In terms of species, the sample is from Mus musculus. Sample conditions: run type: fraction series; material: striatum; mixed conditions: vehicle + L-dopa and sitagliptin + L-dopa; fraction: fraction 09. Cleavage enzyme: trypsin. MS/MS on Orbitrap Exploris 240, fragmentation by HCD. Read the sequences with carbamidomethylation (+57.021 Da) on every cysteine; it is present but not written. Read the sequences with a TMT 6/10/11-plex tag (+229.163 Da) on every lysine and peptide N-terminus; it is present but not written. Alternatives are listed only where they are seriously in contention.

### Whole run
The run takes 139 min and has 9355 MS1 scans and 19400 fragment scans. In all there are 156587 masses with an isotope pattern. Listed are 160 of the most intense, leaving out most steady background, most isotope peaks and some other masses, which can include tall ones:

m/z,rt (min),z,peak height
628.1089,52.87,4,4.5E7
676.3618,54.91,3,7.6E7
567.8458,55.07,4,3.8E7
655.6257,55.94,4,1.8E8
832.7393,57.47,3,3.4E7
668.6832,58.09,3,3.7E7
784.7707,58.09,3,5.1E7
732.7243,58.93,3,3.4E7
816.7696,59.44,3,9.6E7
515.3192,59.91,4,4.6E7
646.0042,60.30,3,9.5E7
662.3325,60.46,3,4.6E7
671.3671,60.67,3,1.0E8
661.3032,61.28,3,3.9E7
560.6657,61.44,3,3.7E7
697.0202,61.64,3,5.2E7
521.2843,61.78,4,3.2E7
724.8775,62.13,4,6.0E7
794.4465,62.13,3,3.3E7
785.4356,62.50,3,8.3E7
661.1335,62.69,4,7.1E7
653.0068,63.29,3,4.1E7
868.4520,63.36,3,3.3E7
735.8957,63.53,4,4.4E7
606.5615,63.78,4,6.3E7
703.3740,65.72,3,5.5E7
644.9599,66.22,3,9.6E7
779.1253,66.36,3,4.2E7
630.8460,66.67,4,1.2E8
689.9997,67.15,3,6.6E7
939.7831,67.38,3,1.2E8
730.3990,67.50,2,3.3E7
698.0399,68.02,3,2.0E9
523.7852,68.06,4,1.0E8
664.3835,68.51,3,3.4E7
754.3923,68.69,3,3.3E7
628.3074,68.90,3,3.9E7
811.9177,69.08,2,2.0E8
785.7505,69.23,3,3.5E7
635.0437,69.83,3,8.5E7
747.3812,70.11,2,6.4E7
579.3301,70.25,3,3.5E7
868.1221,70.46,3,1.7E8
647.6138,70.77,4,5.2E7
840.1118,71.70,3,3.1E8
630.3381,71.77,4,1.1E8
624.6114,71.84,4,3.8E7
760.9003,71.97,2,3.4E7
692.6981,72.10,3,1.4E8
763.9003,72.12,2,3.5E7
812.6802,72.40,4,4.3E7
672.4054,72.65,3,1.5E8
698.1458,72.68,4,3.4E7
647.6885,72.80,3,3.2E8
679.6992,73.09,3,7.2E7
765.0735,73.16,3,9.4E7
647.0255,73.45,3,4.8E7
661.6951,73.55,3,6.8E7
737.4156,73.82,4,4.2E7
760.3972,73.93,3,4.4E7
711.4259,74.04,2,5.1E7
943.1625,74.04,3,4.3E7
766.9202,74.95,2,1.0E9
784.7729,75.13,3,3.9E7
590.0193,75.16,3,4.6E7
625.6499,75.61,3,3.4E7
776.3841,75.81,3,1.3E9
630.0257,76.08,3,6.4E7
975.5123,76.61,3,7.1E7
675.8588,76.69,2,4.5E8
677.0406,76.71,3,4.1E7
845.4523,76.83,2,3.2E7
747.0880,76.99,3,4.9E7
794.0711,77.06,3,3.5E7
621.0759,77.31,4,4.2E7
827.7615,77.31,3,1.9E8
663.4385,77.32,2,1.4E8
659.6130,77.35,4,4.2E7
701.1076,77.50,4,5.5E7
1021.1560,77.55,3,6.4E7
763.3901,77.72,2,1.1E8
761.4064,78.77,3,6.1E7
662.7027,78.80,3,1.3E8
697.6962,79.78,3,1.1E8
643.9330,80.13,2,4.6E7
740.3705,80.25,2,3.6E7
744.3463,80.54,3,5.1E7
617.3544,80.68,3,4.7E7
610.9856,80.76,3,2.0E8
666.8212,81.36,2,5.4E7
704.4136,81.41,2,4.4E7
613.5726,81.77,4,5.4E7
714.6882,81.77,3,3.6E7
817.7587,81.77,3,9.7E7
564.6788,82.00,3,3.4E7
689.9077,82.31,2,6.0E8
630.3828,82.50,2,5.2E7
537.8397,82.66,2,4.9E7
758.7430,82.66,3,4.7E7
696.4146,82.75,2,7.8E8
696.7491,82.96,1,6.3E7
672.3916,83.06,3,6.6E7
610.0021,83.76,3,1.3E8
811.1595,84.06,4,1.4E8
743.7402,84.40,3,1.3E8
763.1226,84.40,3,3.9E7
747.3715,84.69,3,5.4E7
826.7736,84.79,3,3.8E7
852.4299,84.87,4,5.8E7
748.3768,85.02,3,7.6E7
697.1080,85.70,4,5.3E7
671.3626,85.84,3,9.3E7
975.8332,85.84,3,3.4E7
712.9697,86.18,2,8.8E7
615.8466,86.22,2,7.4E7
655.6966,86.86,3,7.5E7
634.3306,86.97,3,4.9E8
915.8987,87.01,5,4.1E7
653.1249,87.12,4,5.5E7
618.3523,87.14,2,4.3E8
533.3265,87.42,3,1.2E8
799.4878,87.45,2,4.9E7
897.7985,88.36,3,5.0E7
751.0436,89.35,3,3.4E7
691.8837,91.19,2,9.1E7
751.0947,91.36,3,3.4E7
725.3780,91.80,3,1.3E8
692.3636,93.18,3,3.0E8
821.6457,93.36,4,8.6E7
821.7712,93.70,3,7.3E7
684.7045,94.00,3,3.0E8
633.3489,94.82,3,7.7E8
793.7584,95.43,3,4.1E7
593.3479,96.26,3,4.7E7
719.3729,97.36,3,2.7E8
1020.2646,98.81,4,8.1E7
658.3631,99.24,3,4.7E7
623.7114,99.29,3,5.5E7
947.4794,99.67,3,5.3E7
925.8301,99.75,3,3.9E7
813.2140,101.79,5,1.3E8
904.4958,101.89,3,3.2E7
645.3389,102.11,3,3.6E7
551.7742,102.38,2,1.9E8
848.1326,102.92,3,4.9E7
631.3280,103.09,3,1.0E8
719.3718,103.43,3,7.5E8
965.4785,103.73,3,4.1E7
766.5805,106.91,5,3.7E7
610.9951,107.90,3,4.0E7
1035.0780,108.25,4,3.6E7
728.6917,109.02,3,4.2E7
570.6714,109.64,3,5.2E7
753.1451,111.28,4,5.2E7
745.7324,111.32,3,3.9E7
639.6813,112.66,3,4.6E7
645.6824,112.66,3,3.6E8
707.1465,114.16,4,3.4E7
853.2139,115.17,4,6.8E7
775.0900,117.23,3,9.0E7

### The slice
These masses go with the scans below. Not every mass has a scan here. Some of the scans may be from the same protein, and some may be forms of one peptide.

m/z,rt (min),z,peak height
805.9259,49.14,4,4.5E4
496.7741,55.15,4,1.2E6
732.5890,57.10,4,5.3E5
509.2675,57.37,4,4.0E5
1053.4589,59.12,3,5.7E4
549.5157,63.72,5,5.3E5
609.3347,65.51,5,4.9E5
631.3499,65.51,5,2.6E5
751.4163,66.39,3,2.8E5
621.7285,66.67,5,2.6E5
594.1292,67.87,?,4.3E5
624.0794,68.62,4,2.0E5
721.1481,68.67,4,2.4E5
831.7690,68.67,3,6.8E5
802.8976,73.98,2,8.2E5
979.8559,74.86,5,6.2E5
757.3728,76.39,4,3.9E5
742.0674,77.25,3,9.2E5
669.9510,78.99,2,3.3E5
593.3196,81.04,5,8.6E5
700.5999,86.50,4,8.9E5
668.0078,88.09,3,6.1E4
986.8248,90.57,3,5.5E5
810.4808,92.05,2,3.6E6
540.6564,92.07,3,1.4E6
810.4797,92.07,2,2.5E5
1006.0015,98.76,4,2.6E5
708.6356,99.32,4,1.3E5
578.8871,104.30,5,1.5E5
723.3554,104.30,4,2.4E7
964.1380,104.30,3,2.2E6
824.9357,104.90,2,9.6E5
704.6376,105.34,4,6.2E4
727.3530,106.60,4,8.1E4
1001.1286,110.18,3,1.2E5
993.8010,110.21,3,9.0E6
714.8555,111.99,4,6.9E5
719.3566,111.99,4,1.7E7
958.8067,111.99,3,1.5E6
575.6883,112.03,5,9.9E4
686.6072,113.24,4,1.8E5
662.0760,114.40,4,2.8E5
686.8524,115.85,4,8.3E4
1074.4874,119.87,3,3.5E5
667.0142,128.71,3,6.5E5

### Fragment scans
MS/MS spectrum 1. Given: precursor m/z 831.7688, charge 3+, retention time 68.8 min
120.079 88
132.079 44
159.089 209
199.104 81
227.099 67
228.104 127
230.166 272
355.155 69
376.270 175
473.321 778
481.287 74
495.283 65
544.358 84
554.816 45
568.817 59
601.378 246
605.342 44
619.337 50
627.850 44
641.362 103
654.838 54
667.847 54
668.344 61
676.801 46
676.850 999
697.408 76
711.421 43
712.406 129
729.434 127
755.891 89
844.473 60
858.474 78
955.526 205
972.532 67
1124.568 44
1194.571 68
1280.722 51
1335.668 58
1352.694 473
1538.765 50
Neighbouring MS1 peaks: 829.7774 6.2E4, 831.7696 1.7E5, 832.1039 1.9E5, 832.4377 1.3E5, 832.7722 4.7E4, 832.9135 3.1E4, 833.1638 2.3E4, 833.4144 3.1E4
Identified fragments: 376.27 y1, 473.32 y2, 544.36 y3, 601.38 y4, 729.43 y5, 858.47 y6, 955.53 y7, 495.28 b6²⁺, 568.82 b7²⁺, 619.34 b8²⁺, 1352.69 b9, 676.85 b9²⁺, 1538.77 b10, 712.41 y5-NH3, 1124.57 y8-NH3, 697.41 b4-NH3, 844.47 b5-NH3, 972.53 b6-NH3, 1335.67 b9-NH3, 667.85 b9-H2O²⁺, 668.34 b9-NH3²⁺, 199.10 internal PE-CO, 227.10 internal PE, 355.16 internal PEQ, 120.08 imm(F), 159.09 imm(W), 230.17 tag ion
Rank 1: TVRQFQFTDWPEQGAPK
ID confidence: near certain, 99%

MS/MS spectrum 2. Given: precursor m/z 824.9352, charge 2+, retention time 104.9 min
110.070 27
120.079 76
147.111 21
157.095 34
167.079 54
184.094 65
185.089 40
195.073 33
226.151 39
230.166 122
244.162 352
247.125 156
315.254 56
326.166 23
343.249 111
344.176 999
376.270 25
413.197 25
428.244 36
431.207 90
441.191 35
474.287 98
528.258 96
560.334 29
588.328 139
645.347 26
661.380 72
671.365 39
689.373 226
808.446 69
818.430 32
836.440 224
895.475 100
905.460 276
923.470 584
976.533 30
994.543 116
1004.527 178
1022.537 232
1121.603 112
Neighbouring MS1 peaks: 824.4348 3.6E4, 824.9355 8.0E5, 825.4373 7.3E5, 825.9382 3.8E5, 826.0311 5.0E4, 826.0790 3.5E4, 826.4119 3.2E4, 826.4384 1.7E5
Identified fragments: none
Rank 1: no peptide assigned

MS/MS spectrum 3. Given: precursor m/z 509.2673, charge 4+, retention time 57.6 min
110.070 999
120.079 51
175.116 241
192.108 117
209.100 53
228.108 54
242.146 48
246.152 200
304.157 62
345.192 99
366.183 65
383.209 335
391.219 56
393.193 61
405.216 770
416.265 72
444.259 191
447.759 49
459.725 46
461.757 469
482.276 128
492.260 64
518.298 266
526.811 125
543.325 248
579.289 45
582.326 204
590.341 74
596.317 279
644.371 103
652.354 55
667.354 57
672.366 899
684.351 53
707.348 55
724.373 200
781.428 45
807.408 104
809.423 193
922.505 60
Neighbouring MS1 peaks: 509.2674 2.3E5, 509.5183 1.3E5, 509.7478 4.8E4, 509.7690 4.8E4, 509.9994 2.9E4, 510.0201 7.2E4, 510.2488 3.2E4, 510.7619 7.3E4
Identified fragments: 175.12 y1, 246.15 y2, 383.21 y3, 192.11 y3²⁺, 482.28 y4, 596.32 y5, 667.35 y6, 724.37 y7, 345.19 b1, 444.26 b2, 543.33 b3, 672.37 b4, 809.42 b5, 405.22 b5²⁺, 922.51 b6, 461.76 b6²⁺, 518.30 b7²⁺, 582.33 b8²⁺, 684.35 b10²⁺, 366.18 y3-NH3, 579.29 y5-NH3, 707.35 y7-NH3, 807.41 y8-CH4SO, 416.27 a2, 644.37 a4, 781.43 a5, 209.10 internal HA, 242.15 internal LQ, 110.07 imm(H)
Rank 1: DVVEHLLQM[+15.9949]GANVHAR
ID confidence: near certain, 99%

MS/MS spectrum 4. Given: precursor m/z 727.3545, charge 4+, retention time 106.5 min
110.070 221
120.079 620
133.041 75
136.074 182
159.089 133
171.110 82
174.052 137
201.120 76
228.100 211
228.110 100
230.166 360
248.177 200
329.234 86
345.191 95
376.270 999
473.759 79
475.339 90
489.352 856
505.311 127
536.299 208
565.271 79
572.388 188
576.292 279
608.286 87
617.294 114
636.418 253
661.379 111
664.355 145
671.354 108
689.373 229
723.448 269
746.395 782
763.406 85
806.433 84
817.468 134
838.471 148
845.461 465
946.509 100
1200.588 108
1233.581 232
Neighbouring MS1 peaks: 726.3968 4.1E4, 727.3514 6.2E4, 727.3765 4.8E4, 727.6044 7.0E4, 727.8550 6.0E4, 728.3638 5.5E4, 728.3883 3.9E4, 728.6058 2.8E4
Identified fragments: 376.27 y1, 489.35 y2, 636.42 y3, 723.45 y4, 838.47 y5, 1200.59 y8, 329.23 b1, 576.29 b3, 689.37 b4, 746.40 b5, 845.46 b6, 946.51 b7, 1233.58 b10, 661.38 a4, 817.47 a6, 171.11 internal LG, 201.12 internal VT, 120.08 imm(F), 133.04 imm(C(cam)), 159.09 imm(W), 230.17 tag ion
Rank 1: VSCLGVTDDGMAVATGSW[+31.9898]DSFLK
ID confidence: likely, 80%
Lower-ranked matches: something unlisted (long shot, 20%)

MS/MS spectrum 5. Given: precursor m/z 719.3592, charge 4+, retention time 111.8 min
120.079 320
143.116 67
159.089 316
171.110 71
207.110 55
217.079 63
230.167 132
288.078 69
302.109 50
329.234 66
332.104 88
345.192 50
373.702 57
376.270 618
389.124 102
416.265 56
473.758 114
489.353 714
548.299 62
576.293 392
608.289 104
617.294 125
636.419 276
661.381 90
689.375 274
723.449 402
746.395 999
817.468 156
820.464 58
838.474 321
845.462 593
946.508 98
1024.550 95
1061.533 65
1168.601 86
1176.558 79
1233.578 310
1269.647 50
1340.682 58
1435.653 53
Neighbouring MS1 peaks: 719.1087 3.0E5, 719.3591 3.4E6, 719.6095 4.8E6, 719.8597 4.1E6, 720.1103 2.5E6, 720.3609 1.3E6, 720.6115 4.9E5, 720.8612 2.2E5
Identified fragments: 376.27 y1, 489.35 y2, 636.42 y3, 723.45 y4, 838.47 y5, 1024.55 y6, 1168.60 y8, 1269.65 y9, 1340.68 y10, 329.23 b1, 416.27 b2, 576.29 b3, 689.38 b4, 746.40 b5, 845.46 b6, 946.51 b7, 1061.53 b8, 1176.56 b9, 1233.58 b10, 1435.65 b12, 820.46 y5-H2O, 548.30 a3, 661.38 a4, 817.47 a6, 143.12 internal LG-CO, 171.11 internal LG, 217.08 internal TD, 288.08 internal DDG, 302.11 internal WD, 332.10 internal TDD, 389.12 internal TDDG, 120.08 imm(F), 159.09 imm(W), 230.17 tag ion
Rank 1: VSCLGVTDDGMAVATGSWDSFLK
ID confidence: near certain, 99%

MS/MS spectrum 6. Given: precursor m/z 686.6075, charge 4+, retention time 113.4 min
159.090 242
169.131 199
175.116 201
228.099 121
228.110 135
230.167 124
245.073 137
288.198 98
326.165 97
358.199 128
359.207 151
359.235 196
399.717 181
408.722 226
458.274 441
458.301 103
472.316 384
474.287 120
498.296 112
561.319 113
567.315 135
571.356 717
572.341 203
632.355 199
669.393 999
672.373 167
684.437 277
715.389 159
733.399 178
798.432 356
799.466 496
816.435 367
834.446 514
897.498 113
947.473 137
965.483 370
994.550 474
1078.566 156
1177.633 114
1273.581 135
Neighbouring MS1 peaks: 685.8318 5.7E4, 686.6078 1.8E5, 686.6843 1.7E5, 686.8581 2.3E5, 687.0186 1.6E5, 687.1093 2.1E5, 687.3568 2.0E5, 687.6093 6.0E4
Identified fragments: 175.12 y1, 288.20 y2, 458.30 y4, 572.34 y5, 669.39 y6, 798.43 y7, 399.72 y7²⁺, 897.50 y8, 994.55 y9, 474.29 b2, 561.32 b3, 632.36 b4, 733.40 b5, 834.45 b6, 965.48 b7, 1078.57 b8, 1177.63 b9, 715.39 b5-H2O, 816.44 b6-H2O, 947.47 b7-H2O, 326.17 internal EPV, 159.09 imm(W), 230.17 tag ion
Rank 1: MLSATTMIVQWEEPVEPNGLIR
ID confidence: near certain, 99%

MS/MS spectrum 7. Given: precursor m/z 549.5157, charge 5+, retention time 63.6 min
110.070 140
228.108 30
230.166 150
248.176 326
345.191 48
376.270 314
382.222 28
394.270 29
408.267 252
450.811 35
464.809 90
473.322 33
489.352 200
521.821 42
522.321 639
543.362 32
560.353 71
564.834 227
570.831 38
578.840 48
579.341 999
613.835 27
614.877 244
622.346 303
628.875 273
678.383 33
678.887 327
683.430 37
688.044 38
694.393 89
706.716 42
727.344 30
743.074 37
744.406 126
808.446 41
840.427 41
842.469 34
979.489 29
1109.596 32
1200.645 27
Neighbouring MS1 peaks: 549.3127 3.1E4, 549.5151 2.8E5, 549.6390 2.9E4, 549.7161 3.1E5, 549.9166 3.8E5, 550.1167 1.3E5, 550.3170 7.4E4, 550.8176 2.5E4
Identified fragments: 376.27 y1, 489.35 y2, 683.43 y4, 345.19 b1, 706.72 b13³⁺, 110.07 imm(H), 230.17 tag ion
Rank 1: DVKPDN[+0.9840]M[+15.9949]LLDKSGHLK
ID confidence: likely, 70%
Lower-ranked matches: DVKPDNM[+15.9949]LLDKSGHLK isolated at M+1 (long shot, 10%); something unlisted (long shot, 20%)
The extra dalton could be deamidation or an isotope peak.

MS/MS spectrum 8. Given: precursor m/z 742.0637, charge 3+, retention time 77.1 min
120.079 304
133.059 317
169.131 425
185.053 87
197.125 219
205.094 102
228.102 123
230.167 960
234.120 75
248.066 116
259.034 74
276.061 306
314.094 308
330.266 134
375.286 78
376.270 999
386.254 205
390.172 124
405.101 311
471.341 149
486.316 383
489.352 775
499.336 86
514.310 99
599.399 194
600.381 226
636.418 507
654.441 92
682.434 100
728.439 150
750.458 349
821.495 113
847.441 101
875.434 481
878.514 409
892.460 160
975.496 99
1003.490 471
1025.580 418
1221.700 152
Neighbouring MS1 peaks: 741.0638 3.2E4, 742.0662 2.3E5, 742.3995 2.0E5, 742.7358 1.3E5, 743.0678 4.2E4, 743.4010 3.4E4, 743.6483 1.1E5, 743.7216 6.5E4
Identified fragments: none
Rank 1: no confident match

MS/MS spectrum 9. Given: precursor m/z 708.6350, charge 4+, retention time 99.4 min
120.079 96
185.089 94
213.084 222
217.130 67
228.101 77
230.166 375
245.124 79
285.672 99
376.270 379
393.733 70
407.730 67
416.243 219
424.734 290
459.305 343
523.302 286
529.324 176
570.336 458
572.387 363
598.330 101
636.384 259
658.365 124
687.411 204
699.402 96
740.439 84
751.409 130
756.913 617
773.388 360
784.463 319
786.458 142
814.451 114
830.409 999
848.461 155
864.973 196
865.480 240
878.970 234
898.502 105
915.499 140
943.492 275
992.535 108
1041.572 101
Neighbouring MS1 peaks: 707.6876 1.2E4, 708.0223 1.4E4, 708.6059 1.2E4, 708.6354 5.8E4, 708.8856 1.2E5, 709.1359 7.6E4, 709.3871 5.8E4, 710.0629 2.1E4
Identified fragments: 376.27 y1, 523.30 y2, 636.38 y3, 751.41 y4, 848.46 y5, 424.73 y5²⁺, 416.24 b1, 529.32 b2, 658.37 b3, 773.39 b4, 830.41 b5, 943.49 b6, 699.40 b8²⁺, 756.91 b9²⁺, 878.97 b11²⁺, 992.54 b13²⁺, 459.31 y2-CH4SO, 572.39 y3-CH4SO, 687.41 y4-CH4SO, 784.46 y5-CH4SO, 898.50 y6-CH4SO, 915.50 a6, 185.09 internal DP-CO, 213.08 internal DP, 217.13 internal PF-CO, 245.12 internal PF, 570.34 internal PKD, 814.45 internal PKDPF, 120.08 imm(F), 230.17 tag ion
Rank 1: WIEDGIPKDPFLNPDLM[+15.9949]K
ID confidence: near certain, 99%

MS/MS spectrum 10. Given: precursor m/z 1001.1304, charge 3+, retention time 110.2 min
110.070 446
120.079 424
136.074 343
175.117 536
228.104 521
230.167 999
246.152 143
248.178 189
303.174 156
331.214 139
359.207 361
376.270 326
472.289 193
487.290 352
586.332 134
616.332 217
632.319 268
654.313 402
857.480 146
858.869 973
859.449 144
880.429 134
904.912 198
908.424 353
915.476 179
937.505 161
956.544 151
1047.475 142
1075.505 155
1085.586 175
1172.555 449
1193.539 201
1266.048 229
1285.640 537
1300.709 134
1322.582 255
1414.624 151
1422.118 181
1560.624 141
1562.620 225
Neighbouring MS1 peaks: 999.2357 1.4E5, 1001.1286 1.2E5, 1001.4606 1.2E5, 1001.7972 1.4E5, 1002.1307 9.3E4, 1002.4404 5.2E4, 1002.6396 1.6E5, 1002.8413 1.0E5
Identified fragments: 175.12 y1, 303.17 y2, 487.29 y4, 616.33 y5, 915.48 y8, 1075.51 y9, 1172.56 y10, 1285.64 y11, 904.91 y16²⁺, 1047.48 y19²⁺, 359.21 b1, 472.29 b2, 632.32 b3, 908.42 b5, 331.21 a1, 880.43 a5, 120.08 imm(F), 230.17 tag ion
Rank 1: ELCFEVGEGESLDLPCGLEEAIQR plus a sodium ion in place of a proton (+21.982 Da), site not determined
ID confidence: very likely, 90%

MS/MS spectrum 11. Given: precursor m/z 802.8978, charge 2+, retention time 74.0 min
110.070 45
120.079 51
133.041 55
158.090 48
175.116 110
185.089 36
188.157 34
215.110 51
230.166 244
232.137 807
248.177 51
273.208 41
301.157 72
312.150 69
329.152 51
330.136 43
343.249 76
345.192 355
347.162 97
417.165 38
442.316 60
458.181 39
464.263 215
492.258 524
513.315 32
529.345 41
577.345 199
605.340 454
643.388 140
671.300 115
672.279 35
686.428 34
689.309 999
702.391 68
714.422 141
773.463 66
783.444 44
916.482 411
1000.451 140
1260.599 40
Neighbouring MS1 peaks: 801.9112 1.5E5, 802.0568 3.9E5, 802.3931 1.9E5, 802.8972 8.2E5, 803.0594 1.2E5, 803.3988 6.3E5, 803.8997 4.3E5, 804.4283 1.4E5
Identified fragments: 175.12 y1, 232.14 y2, 347.16 y3, 689.31 y7, 1000.45 y10, 1260.60 y12, 345.19 b1, 492.26 b2, 605.34 b3, 702.39 b4, 916.48 b6, 158.09 y1-NH3, 215.11 y2-NH3, 329.15 y3-H2O, 330.14 y3-NH3, 417.17 y4-NH3, 671.30 y7-H2O, 672.28 y7-NH3, 783.44 b5-H2O, 464.26 a2, 577.35 a3, 185.09 internal PS, 312.15 internal PVD, 458.18 internal PSASN[+0.9840], 120.08 imm(F), 230.17 tag ion
Rank 1: DFLPVDPSASN[+0.9840]GR
ID confidence: near certain, 99%

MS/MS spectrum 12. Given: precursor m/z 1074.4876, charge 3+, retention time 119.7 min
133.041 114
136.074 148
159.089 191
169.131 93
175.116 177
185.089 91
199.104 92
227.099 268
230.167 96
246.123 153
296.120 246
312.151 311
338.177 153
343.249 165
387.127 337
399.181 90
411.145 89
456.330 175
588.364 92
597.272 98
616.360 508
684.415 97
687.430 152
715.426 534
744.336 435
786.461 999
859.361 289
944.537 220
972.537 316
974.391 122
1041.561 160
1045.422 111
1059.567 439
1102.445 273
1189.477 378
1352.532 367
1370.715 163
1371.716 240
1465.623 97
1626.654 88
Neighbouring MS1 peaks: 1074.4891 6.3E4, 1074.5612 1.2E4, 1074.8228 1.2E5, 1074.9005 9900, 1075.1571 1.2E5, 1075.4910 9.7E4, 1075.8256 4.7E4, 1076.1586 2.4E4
Identified fragments: 175.12 y1, 338.18 y2, 597.27 y4, 744.34 y5, 859.36 y6, 974.39 y7, 1045.42 y8, 1102.45 y9, 1189.48 y10, 1352.53 y11, 1465.62 y12, 343.25 b1, 456.33 b2, 616.36 b3, 715.43 b4, 786.46 b5, 972.54 b6, 1059.57 b7, 1370.72 b10, 1041.56 b7-H2O, 588.36 a3, 687.43 a4, 944.54 a6, 185.09 internal SP, 199.10 internal PE-CO, 227.10 internal PE, 312.15 internal PVD, 387.13 internal PEC, 399.18 internal SPVD, 133.04 imm(C(cam)), 136.07 imm(Y), 159.09 imm(W), 230.17 tag ion, 1371.72 b10 13C
Rank 1: LLCVAWSPVDPECIYSGADDFCVYR
ID confidence: near certain, 99%

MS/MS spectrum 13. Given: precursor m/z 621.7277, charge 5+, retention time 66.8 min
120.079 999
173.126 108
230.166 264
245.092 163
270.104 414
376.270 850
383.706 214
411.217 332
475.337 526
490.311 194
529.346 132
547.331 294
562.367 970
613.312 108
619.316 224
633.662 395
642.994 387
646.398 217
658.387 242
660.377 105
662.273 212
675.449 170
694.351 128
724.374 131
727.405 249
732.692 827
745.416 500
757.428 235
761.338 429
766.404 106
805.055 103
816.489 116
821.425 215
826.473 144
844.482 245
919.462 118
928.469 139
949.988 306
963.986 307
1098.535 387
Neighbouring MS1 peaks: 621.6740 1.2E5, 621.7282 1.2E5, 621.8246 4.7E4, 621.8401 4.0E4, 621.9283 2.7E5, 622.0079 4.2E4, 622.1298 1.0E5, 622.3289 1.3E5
Identified fragments: 376.27 y1, 475.34 y2, 562.37 y3, 675.45 y4, 919.46 y15²⁺, 613.31 y15³⁺, 766.40 b4, 383.71 b4²⁺, 928.47 b14²⁺, 619.32 b14³⁺, 963.99 b15²⁺, 642.99 b15³⁺, 694.35 b17³⁺, 1098.54 b18²⁺, 732.69 b18³⁺, 724.37 y12-H2O²⁺, 270.10 internal PGD, 120.08 imm(F), 230.17 tag ion
Rank 1: QRHDGAFLIRESESAPGDFSLSVK
ID confidence: very likely, 90%
Likely co-fragmented peptide: DSDDVPM[+15.9949]VLVGNK (3+, m/z 621.66): 490.31 y2, 547.33 y3, 646.40 y4, 662.27 b4, 761.34 b5

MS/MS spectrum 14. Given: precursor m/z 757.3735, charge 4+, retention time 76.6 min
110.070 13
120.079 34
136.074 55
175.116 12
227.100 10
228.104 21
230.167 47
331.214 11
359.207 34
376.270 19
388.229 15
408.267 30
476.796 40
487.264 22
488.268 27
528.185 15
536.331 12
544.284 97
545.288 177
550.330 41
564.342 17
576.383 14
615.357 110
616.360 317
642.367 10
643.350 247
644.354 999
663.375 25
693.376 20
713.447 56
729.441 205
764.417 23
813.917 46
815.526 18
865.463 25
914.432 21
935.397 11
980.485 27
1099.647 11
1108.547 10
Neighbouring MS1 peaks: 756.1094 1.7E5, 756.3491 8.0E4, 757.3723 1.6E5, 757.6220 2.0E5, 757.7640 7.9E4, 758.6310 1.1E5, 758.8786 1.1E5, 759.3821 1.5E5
Identified fragments: 175.12 y1, 564.34 y4, 693.38 y5, 764.42 y6, 865.46 y7, 980.49 y8, 1108.55 y9, 815.53 b3, 408.27 b3²⁺, 476.80 b4²⁺, 1099.65 b5, 550.33 b5²⁺, 663.38 b7²⁺, 813.92 b10²⁺, 110.07 imm(H), 120.08 imm(F), 136.07 imm(Y), 230.17 tag ion
Rank 1: KIDHFPEDADYEQDTAEYLLR
ID confidence: very likely, 90%

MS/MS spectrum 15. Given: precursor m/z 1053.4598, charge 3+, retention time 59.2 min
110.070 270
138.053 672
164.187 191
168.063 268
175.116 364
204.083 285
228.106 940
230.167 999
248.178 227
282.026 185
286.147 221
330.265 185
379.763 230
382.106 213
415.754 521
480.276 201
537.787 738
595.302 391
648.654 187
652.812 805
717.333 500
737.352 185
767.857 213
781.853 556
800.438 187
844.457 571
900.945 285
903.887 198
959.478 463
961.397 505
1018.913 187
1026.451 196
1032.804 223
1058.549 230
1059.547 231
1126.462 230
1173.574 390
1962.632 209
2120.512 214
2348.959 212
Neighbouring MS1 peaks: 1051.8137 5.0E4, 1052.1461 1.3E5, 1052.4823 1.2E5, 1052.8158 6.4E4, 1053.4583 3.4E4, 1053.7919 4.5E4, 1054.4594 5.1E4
Identified fragments: 175.12 y1, 415.75 b3²⁺, 480.28 b4²⁺, 537.79 b5²⁺, 595.30 b6²⁺, 652.81 b7²⁺, 717.33 b8²⁺, 781.85 b9²⁺, 903.89 b11²⁺, 961.40 b12²⁺, 1018.91 b13²⁺, 286.15 y2-NH3, 844.46 y7-CH4SO, 959.48 y8-CH4SO, 1058.55 y9-CH4SO, 1173.57 y10-CH4SO, 230.17 tag ion, 1059.55 y9-CH4SO 13C
Rank 1: QKDEDDDEEEDDDVDTM[+15.9949]LIMQR
ID confidence: likely, 75%
Lower-ranked matches: QKDEDDDEEEDDDVDTMLIM[+15.9949]QR (long shot, 25%)
Localization is not certain.

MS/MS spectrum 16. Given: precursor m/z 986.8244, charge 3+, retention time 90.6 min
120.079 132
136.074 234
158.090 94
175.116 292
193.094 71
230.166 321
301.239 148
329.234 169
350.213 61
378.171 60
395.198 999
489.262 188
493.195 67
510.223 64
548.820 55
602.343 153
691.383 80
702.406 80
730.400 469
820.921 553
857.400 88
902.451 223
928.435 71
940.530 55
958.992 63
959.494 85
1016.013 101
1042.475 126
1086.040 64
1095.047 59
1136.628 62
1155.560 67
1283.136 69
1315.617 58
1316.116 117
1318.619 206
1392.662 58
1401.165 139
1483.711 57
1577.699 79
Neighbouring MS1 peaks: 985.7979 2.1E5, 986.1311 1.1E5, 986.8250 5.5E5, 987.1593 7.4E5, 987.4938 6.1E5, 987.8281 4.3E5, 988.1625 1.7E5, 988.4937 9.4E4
Identified fragments: 175.12 y1, 395.20 y3, 510.22 y4, 857.40 y7, 928.44 y8, 1042.48 y9, 1155.56 y10, 1318.62 y11, 1577.70 y14, 1315.62 y23²⁺, 329.23 b1, 489.26 b2, 602.34 b3, 730.40 b4, 940.53 b6, 548.82 b7²⁺, 691.38 b10²⁺, 820.92 b13²⁺, 902.45 b14²⁺, 958.99 b15²⁺, 1016.01 b16²⁺, 1095.05 b18²⁺, 1392.66 b23²⁺, 158.09 y1-NH3, 378.17 y3-NH3, 493.20 y4-NH3, 1136.63 b8-NH3, 1086.04 b18-H2O²⁺, 301.24 a1, 702.41 a4, 120.08 imm(F), 136.07 imm(Y), 230.17 tag ion, 959.49 b15²⁺ 13C, 1316.12 y23²⁺ 13C
Rank 1: VCLQPIRGVEGSDYINASFIDGYR
ID confidence: toss-up, 50%
Lower-ranked matches: VCLQPIRGVEGSDYINASFLDGYR (toss-up, 50%)
Mass alone cannot separate the I and L versions.

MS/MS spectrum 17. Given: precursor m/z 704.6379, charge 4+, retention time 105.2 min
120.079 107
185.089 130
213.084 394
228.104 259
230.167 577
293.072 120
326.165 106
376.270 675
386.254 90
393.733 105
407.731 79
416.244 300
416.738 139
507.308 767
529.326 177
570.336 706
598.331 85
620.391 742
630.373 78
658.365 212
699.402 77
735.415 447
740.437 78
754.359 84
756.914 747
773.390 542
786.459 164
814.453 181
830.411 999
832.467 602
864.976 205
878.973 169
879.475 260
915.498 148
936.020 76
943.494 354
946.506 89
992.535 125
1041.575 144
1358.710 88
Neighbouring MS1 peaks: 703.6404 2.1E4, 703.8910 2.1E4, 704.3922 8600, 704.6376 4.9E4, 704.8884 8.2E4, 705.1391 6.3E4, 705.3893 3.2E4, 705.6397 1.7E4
Compared with scan 9, the neutral mass is about 15.99 Da lighter. Shared peaks include that scan's b4, b5, b6, b8²⁺, b9²⁺, b11²⁺, b13²⁺ and y1. Shifted by that mass, divided by the ion's charge: scan 9's y2 to 507.31, y3 to 620.39, y4 to 735.42, y5 to 832.47, y5²⁺ to 416.74.
Identified fragments: 376.27 y1, 507.31 y2, 620.39 y3, 735.42 y4, 832.47 y5, 416.74 y5²⁺, 946.51 y6, 416.24 b1, 529.33 b2, 658.37 b3, 773.39 b4, 830.41 b5, 943.49 b6, 699.40 b8²⁺, 756.91 b9²⁺, 878.97 b11²⁺, 992.54 b13²⁺, 814.45 y5-H2O, 407.73 y5-H2O²⁺, 1041.58 y7-H2O, 630.37 a3, 915.50 a6, 185.09 internal DP-CO, 213.08 internal DP, 326.17 internal PDL, 570.34 internal PKD, 120.08 imm(F), 230.17 tag ion, 879.48 b11²⁺ 13C
Rank 1: WIEDGIPKDPFLNPDLMK
ID confidence: near certain, 99%

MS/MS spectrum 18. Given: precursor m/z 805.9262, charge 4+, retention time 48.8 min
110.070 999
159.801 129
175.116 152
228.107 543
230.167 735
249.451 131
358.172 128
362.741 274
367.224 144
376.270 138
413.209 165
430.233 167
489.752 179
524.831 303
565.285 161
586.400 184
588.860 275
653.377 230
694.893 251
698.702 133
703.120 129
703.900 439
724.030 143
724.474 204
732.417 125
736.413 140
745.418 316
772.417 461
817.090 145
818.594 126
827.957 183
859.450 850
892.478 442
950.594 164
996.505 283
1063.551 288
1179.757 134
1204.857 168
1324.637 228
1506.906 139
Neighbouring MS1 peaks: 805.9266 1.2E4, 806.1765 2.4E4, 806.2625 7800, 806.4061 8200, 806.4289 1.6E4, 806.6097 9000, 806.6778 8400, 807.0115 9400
Identified fragments: 175.12 y1, 430.23 y4, 772.42 y8, 859.45 y9, 996.51 y10, 1324.64 y14, 367.22 b1, 724.47 b2, 362.74 b2²⁺, 524.83 b6²⁺, 588.86 b7²⁺, 653.38 b8²⁺, 703.90 b9²⁺, 827.96 b11²⁺, 892.48 b12²⁺, 1063.55 b16²⁺, 817.09 b19³⁺, 413.21 y4-NH3, 489.75 y10-H2O²⁺, 694.89 b9-H2O²⁺, 745.42 b10-H2O²⁺, 110.07 imm(H), 230.17 tag ion
Rank 1: HKPGAVQETTFELGGDVHSGTALPASR
ID confidence: near certain, 99%

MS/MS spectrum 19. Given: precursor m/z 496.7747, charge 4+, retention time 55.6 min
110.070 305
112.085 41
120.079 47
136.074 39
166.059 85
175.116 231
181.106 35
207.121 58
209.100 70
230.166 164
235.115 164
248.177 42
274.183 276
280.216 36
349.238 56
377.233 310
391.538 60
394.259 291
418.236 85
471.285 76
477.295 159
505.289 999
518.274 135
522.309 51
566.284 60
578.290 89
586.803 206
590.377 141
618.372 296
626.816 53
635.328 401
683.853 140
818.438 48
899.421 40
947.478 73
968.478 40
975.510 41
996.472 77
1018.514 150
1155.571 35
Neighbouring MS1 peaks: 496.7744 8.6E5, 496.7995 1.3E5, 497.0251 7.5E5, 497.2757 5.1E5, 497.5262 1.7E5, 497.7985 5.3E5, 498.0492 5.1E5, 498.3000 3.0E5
Identified fragments: 175.12 y1, 274.18 y2, 566.28 y4, 418.24 y6²⁺, 518.27 y8²⁺, 586.80 y9²⁺, 391.54 y9³⁺, 635.33 y10²⁺, 683.85 y11²⁺, 377.23 b1, 505.29 b2, 618.37 b3, 818.44 y6-NH3, 947.48 y7-NH3, 1018.51 y8-NH3, 1155.57 y9-NH3, 578.29 y9-NH3²⁺, 626.82 y10-NH3²⁺, 349.24 a1, 477.30 a2, 590.38 a3, 181.11 internal HA-CO, 207.12 internal PH-CO, 209.10 internal HA, 235.12 internal PH, 110.07 imm(H), 112.09 imm(R-NH3), 120.08 imm(F), 136.07 imm(Y), 230.17 tag ion
Rank 1: FQIPPHAELRYEVR
ID confidence: near certain, 99%

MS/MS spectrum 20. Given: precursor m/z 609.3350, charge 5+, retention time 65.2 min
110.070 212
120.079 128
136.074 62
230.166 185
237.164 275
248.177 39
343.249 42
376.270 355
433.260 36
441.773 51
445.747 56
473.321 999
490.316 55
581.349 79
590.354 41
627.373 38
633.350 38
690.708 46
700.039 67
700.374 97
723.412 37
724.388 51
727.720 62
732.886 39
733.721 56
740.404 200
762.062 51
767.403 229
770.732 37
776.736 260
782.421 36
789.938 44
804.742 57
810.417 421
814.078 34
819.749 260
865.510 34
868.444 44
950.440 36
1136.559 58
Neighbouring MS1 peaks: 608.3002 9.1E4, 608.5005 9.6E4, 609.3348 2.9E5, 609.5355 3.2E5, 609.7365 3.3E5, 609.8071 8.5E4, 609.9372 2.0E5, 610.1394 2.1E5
Identified fragments: 376.27 y1, 473.32 y2, 237.16 y2²⁺, 732.89 y10²⁺, 782.42 y11²⁺, 868.44 y13²⁺, 343.25 b1, 490.32 b2, 627.37 b3, 441.77 b5²⁺, 590.35 b8²⁺, 740.40 b11²⁺, 789.94 b12²⁺, 633.35 b14³⁺, 700.04 b16³⁺, 733.72 b17³⁺, 776.74 b18³⁺, 819.75 b19³⁺, 865.51 b5-NH3, 433.26 b5-NH3²⁺, 581.35 b8-H2O²⁺, 110.07 imm(H), 120.08 imm(F), 136.07 imm(Y), 230.17 tag ion, 700.37 b16³⁺ 13C
Rank 1: LFHVRPVTQGDVYRAETEEIPK
ID confidence: near certain, 99%

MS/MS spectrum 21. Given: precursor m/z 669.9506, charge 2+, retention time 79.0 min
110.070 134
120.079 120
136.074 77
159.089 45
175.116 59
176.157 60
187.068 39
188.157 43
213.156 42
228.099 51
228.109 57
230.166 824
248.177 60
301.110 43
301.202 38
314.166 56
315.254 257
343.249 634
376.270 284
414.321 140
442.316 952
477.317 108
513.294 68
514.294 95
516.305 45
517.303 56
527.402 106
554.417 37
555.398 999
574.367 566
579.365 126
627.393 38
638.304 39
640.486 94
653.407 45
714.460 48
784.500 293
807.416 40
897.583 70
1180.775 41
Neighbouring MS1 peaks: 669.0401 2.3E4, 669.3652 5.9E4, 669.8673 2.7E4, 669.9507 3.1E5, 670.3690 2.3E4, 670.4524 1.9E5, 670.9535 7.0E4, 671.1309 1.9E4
Identified fragments: 376.27 y1, 477.32 y2, 574.37 y3, 784.50 y5, 897.58 y6, 343.25 b1, 442.32 b2, 555.40 b3, 653.41 y4-H2O, 315.25 a1, 414.32 a2, 527.40 a3, 213.16 internal VI, 230.17 tag ion
Rank 1: LVILPPTK
ID confidence: near certain, 99%

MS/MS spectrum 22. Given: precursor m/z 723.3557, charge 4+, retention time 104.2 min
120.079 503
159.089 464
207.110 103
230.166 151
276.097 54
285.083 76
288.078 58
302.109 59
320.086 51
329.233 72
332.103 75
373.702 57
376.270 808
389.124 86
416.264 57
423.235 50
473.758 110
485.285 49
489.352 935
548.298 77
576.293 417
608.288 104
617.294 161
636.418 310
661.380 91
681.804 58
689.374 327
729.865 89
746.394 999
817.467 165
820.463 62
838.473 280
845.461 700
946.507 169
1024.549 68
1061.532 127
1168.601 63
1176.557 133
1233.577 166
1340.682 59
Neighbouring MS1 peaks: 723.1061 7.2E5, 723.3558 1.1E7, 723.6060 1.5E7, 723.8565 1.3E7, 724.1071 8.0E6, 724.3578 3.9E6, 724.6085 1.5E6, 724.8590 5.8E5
Relative to scan 5, this peptide measures about 15.99 Da heavier. The peaks in common include that scan's b10, y1, y2, y3, y5, y6, y8 and y10.
Identified fragments: 376.27 y1, 489.35 y2, 636.42 y3, 838.47 y5, 1024.55 y6, 1168.60 y8, 1340.68 y10, 329.23 b1, 416.26 b2, 576.29 b3, 689.37 b4, 746.39 b5, 845.46 b6, 946.51 b7, 1061.53 b8, 1176.56 b9, 1233.58 b10, 820.46 y5-H2O, 548.30 a3, 661.38 a4, 817.47 a6, 276.10 internal GM[+15.9949]A, 288.08 internal DDG, 302.11 internal WD, 320.09 internal DGM[+15.9949], 332.10 internal TDD, 389.12 internal TDDG, 120.08 imm(F), 159.09 imm(W), 230.17 tag ion
Rank 1: VSCLGVTDDGM[+15.9949]AVATGSWDSFLK
ID confidence: near certain, 99%

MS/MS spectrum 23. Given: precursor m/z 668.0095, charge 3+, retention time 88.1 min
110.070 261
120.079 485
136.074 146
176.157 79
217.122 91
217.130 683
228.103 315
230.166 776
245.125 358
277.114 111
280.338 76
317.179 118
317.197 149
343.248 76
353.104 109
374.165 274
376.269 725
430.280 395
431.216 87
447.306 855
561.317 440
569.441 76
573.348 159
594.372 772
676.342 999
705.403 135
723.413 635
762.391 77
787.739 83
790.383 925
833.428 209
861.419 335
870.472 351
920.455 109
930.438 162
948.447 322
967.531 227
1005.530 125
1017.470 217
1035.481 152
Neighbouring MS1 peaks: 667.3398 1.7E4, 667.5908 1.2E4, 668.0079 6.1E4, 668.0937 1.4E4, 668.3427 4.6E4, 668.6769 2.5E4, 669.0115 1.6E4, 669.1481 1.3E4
Identified fragments: 376.27 y1, 447.31 y2, 594.37 y3, 723.41 y4, 870.47 y5, 967.53 y6, 317.20 b1, 430.28 b2, 561.32 b3, 676.34 b4, 790.38 b5, 861.42 b6, 948.45 b7, 1035.48 b8, 705.40 y4-H2O, 930.44 b7-H2O, 1017.47 b8-H2O, 762.39 a5, 833.43 a6, 920.46 a7, 217.13 internal PF-CO, 245.13 internal PF, 277.11 internal FE, 374.17 internal PFE, 120.08 imm(F), 230.17 tag ion
Rank 1: SLMDNASSPFEFAK
ID confidence: near certain, 99%

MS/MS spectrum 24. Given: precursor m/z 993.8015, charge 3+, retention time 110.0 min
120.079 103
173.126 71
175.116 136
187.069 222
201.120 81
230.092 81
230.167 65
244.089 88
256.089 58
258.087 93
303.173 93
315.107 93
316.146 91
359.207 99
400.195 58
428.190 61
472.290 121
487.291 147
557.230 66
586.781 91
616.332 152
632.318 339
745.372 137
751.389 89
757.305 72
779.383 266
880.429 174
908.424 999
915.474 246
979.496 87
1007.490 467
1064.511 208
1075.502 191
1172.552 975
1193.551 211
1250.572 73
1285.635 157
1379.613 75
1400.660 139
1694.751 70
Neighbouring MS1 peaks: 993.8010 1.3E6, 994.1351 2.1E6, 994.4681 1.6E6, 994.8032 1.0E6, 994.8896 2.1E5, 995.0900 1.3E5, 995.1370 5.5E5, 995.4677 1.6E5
Against scan 10, this peptide measures about 21.99 Da lighter. Shared peaks include that scan's y1, y2, y4, y5, y8, y9, y10 and y11.
Identified fragments: 175.12 y1, 303.17 y2, 487.29 y4, 616.33 y5, 745.37 y6, 915.47 y8, 1075.50 y9, 1172.55 y10, 586.78 y10²⁺, 1285.64 y11, 1400.66 y12, 359.21 b1, 472.29 b2, 632.32 b3, 779.38 b4, 908.42 b5, 1007.49 b6, 1064.51 b7, 1193.55 b8, 1250.57 b9, 1379.61 b10, 1694.75 b13, 751.39 a4, 880.43 a5, 979.50 a6, 173.13 internal SL-CO, 187.07 internal GE, 201.12 internal SL, 230.09 internal PC-CO, 244.09 internal GEG, 258.09 internal PC, 315.11 internal PCG, 316.15 internal SLD, 428.19 internal LPCG, 557.23 internal PCGLE, 120.08 imm(F), 230.17 tag ion
Rank 1: ELCFEVGEGESLDLPCGLEEAIQR
ID confidence: near certain, 99%

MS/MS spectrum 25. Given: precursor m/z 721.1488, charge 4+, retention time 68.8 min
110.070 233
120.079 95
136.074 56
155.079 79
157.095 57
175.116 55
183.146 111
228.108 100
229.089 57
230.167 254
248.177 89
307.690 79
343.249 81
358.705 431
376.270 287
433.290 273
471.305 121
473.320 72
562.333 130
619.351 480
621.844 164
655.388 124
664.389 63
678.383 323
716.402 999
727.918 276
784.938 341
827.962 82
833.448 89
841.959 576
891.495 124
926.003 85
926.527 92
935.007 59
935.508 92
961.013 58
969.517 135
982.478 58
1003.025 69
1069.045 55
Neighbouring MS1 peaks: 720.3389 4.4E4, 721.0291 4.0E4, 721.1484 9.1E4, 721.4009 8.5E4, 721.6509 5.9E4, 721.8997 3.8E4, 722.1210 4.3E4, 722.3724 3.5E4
Identified fragments: 376.27 y1, 433.29 y2, 562.33 y3, 619.35 y4, 716.40 y5, 358.71 y5²⁺, 926.53 y7, 343.25 b1, 621.84 b9²⁺, 678.38 b10²⁺, 727.92 b11²⁺, 784.94 b12²⁺, 841.96 b13²⁺, 891.50 b14²⁺, 935.01 b15²⁺, 833.45 b13-NH3²⁺, 926.00 b15-H2O²⁺, 969.52 b16-H2O²⁺, 155.08 internal PG, 229.09 internal NN, 230.17 tag ion, 935.51 b15²⁺ 13C
Rank 1: LISEARQNTLVNNVSSPLPGEGK
ID confidence: near certain, 99%

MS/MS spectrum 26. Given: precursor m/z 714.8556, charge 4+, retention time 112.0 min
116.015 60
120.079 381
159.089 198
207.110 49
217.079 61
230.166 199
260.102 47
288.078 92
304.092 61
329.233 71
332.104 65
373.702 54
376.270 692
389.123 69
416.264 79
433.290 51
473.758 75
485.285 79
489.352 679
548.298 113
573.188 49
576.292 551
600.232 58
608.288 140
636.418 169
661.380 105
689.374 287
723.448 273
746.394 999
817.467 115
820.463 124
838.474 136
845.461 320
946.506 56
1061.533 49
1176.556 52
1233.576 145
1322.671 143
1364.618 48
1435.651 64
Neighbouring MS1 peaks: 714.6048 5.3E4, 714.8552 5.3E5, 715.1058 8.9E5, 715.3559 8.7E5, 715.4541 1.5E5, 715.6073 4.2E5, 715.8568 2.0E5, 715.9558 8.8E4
Identified fragments: 376.27 y1, 489.35 y2, 636.42 y3, 723.45 y4, 838.47 y5, 1322.67 y10, 329.23 b1, 416.26 b2, 576.29 b3, 689.37 b4, 746.39 b5, 845.46 b6, 946.51 b7, 1061.53 b8, 1176.56 b9, 1233.58 b10, 1364.62 b11, 1435.65 b12, 820.46 y5-H2O, 548.30 a3, 661.38 a4, 817.47 a6, 217.08 internal TD, 260.10 internal GMA, 288.08 internal DDG, 304.09 internal DGM, 332.10 internal TDD, 389.12 internal TDDG, 120.08 imm(F), 159.09 imm(W), 230.17 tag ion
Rank 1: VSCLGVTDDGMAVATGS[-18.0106]WDSFLK
ID confidence: toss-up, 40%
Lower-ranked matches: VSCLGVTDDGMAVAT[-18.0106]GSWDSFLK (toss-up, 40%); VSCLGVTDDGMAVATGSWD[-18.0106]SFLK (long shot, 5%); something unlisted (long shot, 15%)
Localization is not certain.

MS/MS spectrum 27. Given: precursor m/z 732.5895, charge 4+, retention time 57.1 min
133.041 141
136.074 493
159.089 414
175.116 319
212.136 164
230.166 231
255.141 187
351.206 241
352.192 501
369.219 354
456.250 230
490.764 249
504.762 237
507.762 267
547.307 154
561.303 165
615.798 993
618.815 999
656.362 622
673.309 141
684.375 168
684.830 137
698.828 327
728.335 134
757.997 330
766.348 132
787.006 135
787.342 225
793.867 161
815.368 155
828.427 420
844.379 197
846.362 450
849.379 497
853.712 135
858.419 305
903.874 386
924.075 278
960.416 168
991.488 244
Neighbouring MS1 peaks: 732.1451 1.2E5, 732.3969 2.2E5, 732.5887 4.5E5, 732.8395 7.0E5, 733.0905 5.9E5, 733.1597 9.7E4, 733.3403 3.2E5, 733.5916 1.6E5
Identified fragments: 175.12 y1, 369.22 y3, 456.25 y4, 656.36 y6, 858.42 y8, 507.76 y9²⁺, 615.80 y11²⁺, 673.31 y12²⁺, 766.35 y13²⁺, 846.36 y14²⁺, 903.87 y15²⁺, 960.42 y16²⁺, 351.21 b4²⁺, 504.76 b7²⁺, 561.30 b8²⁺, 618.82 b9²⁺, 698.83 b10²⁺, 849.38 b12²⁺, 758.00 b17³⁺, 787.01 b18³⁺, 853.71 b20³⁺, 255.14 y2-NH3, 352.19 y3-NH3, 684.38 b4-NH3, 828.43 b6-NH3, 991.49 b7-NH3, 728.34 prec-NH3⁴⁺, 133.04 imm(C(cam)), 136.07 imm(Y), 159.09 imm(W), 230.17 tag ion, 787.34 b18³⁺ 13C
Rank 1: SIRDSGYIDCWDSERSDSLSPPR
ID confidence: near certain, 99%

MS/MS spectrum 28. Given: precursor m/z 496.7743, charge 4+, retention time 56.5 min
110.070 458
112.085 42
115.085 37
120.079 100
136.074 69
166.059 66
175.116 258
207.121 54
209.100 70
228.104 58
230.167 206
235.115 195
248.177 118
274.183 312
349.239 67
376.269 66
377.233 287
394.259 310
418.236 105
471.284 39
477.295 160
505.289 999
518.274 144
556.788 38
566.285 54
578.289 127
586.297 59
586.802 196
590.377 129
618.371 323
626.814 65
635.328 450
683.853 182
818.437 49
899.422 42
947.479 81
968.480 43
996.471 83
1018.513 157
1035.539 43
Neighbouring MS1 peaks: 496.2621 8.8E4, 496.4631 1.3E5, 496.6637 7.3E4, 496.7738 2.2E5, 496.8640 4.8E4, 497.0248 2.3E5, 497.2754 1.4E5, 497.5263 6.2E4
Same precursor as scan 19. The peaks in common include scan 19's y1, y2, y4, y6²⁺, y8²⁺, y9²⁺, y10²⁺ and y11²⁺.
Identified fragments: 175.12 y1, 274.18 y2, 566.29 y4, 418.24 y6²⁺, 1035.54 y8, 518.27 y8²⁺, 586.80 y9²⁺, 635.33 y10²⁺, 683.85 y11²⁺, 377.23 b1, 505.29 b2, 618.37 b3, 818.44 y6-NH3, 947.48 y7-NH3, 1018.51 y8-NH3, 578.29 y9-NH3²⁺, 626.81 y10-NH3²⁺, 349.24 a1, 477.30 a2, 590.38 a3, 207.12 internal PH-CO, 209.10 internal HA, 235.12 internal PH, 110.07 imm(H), 112.09 imm(R-NH3), 120.08 imm(F), 136.07 imm(Y), 230.17 tag ion
Rank 1: FQIPPHAELRYEVR
ID confidence: near certain, 99%

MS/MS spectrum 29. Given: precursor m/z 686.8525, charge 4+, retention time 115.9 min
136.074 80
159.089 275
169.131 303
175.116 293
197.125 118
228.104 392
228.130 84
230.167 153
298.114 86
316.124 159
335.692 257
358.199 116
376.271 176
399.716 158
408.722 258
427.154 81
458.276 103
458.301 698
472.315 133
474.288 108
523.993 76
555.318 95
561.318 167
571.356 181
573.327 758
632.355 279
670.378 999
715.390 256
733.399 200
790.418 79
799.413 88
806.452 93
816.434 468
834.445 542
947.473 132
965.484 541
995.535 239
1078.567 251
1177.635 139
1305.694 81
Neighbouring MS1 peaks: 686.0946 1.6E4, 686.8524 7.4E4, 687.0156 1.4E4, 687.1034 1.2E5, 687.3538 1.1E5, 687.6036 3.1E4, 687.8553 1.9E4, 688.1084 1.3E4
Against scan 6, the neutral mass is about 0.98 Da heavier. Recurring here: scan 6's b4, b5, b6, b7, b8, b9, y1 and y4. Moved by the same mass: scan 6's y5 to 573.33, y6 to 670.38, y7 to 799.41, y9 to 995.54.
Identified fragments: 175.12 y1, 458.30 y4, 573.33 y5, 670.38 y6, 335.69 y6²⁺, 799.41 y7, 995.54 y9, 474.29 b2, 561.32 b3, 632.36 b4, 733.40 b5, 834.45 b6, 965.48 b7, 1078.57 b8, 1177.64 b9, 1305.69 b10, 715.39 b5-H2O, 816.43 b6-H2O, 947.47 b7-H2O, 806.45 a6, 169.13 internal PV-CO, 197.13 internal PV, 228.13 internal VQ, 298.11 internal WE-H2O, 316.12 internal WE, 159.09 imm(W), 230.17 tag ion
Rank 1: MLSATTMIVQWEEPVEPN[+0.9840]GLIR
ID confidence: near certain, 99%

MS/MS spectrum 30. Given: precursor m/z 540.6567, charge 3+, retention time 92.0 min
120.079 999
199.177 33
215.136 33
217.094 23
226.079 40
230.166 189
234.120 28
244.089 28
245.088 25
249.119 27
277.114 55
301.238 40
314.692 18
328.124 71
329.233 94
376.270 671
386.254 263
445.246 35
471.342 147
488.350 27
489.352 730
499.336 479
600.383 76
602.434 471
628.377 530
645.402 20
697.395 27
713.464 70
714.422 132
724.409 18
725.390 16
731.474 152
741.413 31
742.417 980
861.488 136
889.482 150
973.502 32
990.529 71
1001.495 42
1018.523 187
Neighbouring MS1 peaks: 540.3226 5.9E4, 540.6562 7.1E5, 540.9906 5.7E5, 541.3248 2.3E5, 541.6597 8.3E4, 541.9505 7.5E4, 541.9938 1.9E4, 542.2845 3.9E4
Identified fragments: 376.27 y1, 489.35 y2, 602.43 y3, 731.47 y4, 329.23 b1, 386.25 b2, 499.34 b3, 628.38 b4, 742.42 b5, 889.48 b6, 1018.52 b7, 713.46 y4-H2O, 724.41 b5-H2O, 725.39 b5-NH3, 1001.50 b7-NH3, 301.24 a1, 471.34 a3, 600.38 a4, 714.42 a5, 861.49 a6, 990.53 a7, 226.08 internal EN-H2O, 244.09 internal EN, 249.12 internal FE-CO, 277.11 internal FE, 120.08 imm(F), 230.17 tag ion
Rank 1: VGIENFELLK
ID confidence: near certain, 99%

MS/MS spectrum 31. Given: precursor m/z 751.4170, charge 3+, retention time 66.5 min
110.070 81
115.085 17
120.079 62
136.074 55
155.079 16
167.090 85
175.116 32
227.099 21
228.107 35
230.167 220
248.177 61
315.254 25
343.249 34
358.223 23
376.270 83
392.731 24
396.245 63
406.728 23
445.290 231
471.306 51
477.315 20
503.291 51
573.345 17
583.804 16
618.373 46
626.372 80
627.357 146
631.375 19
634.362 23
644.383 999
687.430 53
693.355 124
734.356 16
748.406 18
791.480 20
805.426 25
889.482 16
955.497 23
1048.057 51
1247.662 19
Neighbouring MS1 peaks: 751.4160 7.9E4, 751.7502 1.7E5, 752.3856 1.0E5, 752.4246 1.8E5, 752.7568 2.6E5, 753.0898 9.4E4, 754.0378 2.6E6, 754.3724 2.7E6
Identified fragments: 376.27 y1, 477.32 y2, 791.48 y5, 396.25 y5²⁺, 503.29 y7²⁺, 955.50 y15²⁺, 343.25 b1, 471.31 b2, 634.36 b3, 748.41 b4, 805.43 b5, 1247.66 b9, 889.48 y6-NH3, 315.25 a1, 136.07 imm(Y), 230.17 tag ion
Rank 1: IQYNGLTLDVDGRTTK
ID confidence: near certain, 99%

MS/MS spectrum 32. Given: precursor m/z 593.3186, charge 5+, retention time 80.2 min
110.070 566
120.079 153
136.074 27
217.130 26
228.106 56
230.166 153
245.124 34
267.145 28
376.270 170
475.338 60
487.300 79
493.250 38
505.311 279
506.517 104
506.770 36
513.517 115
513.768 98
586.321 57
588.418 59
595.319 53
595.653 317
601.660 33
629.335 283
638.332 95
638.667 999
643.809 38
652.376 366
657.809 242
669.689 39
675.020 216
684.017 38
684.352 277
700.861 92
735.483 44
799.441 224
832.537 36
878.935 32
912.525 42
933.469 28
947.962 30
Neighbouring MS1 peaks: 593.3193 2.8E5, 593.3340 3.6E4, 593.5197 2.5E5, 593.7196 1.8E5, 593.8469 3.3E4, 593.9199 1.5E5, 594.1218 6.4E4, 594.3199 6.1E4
Identified fragments: 376.27 y1, 505.31 y2, 652.38 y3, 799.44 y4, 912.53 y5, 493.25 b7²⁺, 657.81 b10²⁺, 595.65 b12³⁺, 638.67 b13³⁺, 684.35 b14³⁺, 487.30 y2-H2O, 110.07 imm(H), 120.08 imm(F), 230.17 tag ion
Rank 1: LGCGPRDAEEIKEHLFFEK
ID confidence: near certain, 99%

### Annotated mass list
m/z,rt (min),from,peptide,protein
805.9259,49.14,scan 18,HKPGAVQETTFELGGDVHSGTALPASR,Afdn
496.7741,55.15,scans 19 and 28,FQIPPHAELRYEVR,Fkbp4
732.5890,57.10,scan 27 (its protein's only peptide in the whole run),SIRDSGYIDCWDSERSDSLSPPR,Limch1 (rests on one peptide)
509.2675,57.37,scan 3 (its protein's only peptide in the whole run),DVVEHLLQM[+15.9949]GANVHAR,Tnks (rests on one peptide)
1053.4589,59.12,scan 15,QKDEDDDEEEDDDVDTM[+15.9949]LIMQR (site uncertain),Afdn
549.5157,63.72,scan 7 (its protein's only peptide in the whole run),DVKPDN[+0.9840]M[+15.9949]LLDKSGHLK (uncertain),"Rock1, if the peptide is right (rests on one peptide)"
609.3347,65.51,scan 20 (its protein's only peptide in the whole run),LFHVRPVTQGDVYRAETEEIPK,Rock1 (rests on one peptide)
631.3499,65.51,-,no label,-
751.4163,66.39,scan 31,IQYNGLTLDVDGRTTK,Ptprs
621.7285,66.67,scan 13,QRHDGAFLIRESESAPGDFSLSVK,Grb2
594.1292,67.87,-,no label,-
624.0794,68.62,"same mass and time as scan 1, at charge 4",TVRQFQFTDWPEQGAPK,Ptprs
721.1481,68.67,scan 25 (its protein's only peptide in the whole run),LISEARQNTLVNNVSSPLPGEGK,Rab30 (rests on one peptide)
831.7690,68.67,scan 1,TVRQFQFTDWPEQGAPK,Ptprs
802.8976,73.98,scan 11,DFLPVDPSASN[+0.9840]GR,Ptprs
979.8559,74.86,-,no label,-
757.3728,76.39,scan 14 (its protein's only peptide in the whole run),KIDHFPEDADYEQDTAEYLLR,Cacng3 (rests on one peptide)
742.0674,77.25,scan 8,no label,-
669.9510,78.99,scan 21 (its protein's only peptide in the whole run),LVILPPTK,Sipa1 (rests on one peptide)
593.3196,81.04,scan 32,LGCGPRDAEEIKEHLFFEK,Rps6ka5
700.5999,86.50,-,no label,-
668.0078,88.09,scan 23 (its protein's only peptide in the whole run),SLMDNASSPFEFAK,Ift56 (rests on one peptide)
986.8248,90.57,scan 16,VCLQPIRGVEGSDYINASFIDGYR (I or L uncertain),Ptprs (or a close relative)
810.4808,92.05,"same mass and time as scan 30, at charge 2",VGIENFELLK,Rps6ka5
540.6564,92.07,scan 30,VGIENFELLK,Rps6ka5
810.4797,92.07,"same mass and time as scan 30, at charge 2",VGIENFELLK,Rps6ka5
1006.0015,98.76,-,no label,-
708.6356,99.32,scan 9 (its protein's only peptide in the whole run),WIEDGIPKDPFLNPDLM[+15.9949]K,Gng13 (rests on one peptide)
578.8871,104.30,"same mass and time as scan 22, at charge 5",VSCLGVTDDGM[+15.9949]AVATGSWDSFLK,Gnb1 (or a close relative)
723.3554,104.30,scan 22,VSCLGVTDDGM[+15.9949]AVATGSWDSFLK,Gnb1 (or a close relative)
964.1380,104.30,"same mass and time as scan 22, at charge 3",VSCLGVTDDGM[+15.9949]AVATGSWDSFLK,Gnb1 (or a close relative)
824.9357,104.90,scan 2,no label,-
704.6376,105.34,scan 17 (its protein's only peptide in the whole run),WIEDGIPKDPFLNPDLMK,Gng13 (rests on one peptide)
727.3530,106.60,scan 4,VSCLGVTDDGMAVATGSW[+31.9898]DSFLK (uncertain),"Gnb1 (or a close relative), if the peptide is right"
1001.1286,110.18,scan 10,ELCFEVGEGESLDLPCGLEEAIQR with a sodium ion in place of a proton (+21.982 Da) (unlocalised),Fkbp4
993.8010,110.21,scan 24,ELCFEVGEGESLDLPCGLEEAIQR,Fkbp4
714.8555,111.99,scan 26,VSCLGVTDDGMAVATGS[-18.0106]WDSFLK (site uncertain),Gnb1 (or a close relative)
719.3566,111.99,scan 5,VSCLGVTDDGMAVATGSWDSFLK,Gnb1 (or a close relative)
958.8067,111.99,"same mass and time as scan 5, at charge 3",VSCLGVTDDGMAVATGSWDSFLK,Gnb1 (or a close relative)
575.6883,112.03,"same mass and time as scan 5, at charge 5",VSCLGVTDDGMAVATGSWDSFLK,Gnb1 (or a close relative)
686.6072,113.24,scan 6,MLSATTMIVQWEEPVEPNGLIR,Ptprs
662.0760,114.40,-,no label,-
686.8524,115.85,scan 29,MLSATTMIVQWEEPVEPN[+0.9840]GLIR,Ptprs
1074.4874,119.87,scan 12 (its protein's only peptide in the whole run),LLCVAWSPVDPECIYSGADDFCVYR,Gemin5 (rests on one peptide)
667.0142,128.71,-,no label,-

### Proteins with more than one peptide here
- Scans 1, 6, 11, 16, 29 and 31: 5 peptides of Receptor-type tyrosine-protein phosphatase S (Ptprs, B0V2N1). These scans cover residues 171-183, 424-445, 1043-1058, 1681-1704 and 1794-1810 of its 1907 residues. 1 of the peptides could also come from a close relative.
- Scans 10, 19, 24 and 28: 2 peptides of Peptidyl-prolyl cis-trans isomerase FKBP4 (Fkbp4, P30416). These scans cover residues 187-210 and 235-248 of its 458 residues.
- Scans 15 and 18: 2 peptides of Afadin (Afdn, Q9QZQ1). These scans cover residues 524-550 and 1573-1594 of its 1820 residues.
- Scans 30 and 32: 2 peptides of Ribosomal protein S6 kinase alpha-5 (Rps6ka5, Q8C050). These scans cover residues 43-52 and 301-319 of its 863 residues.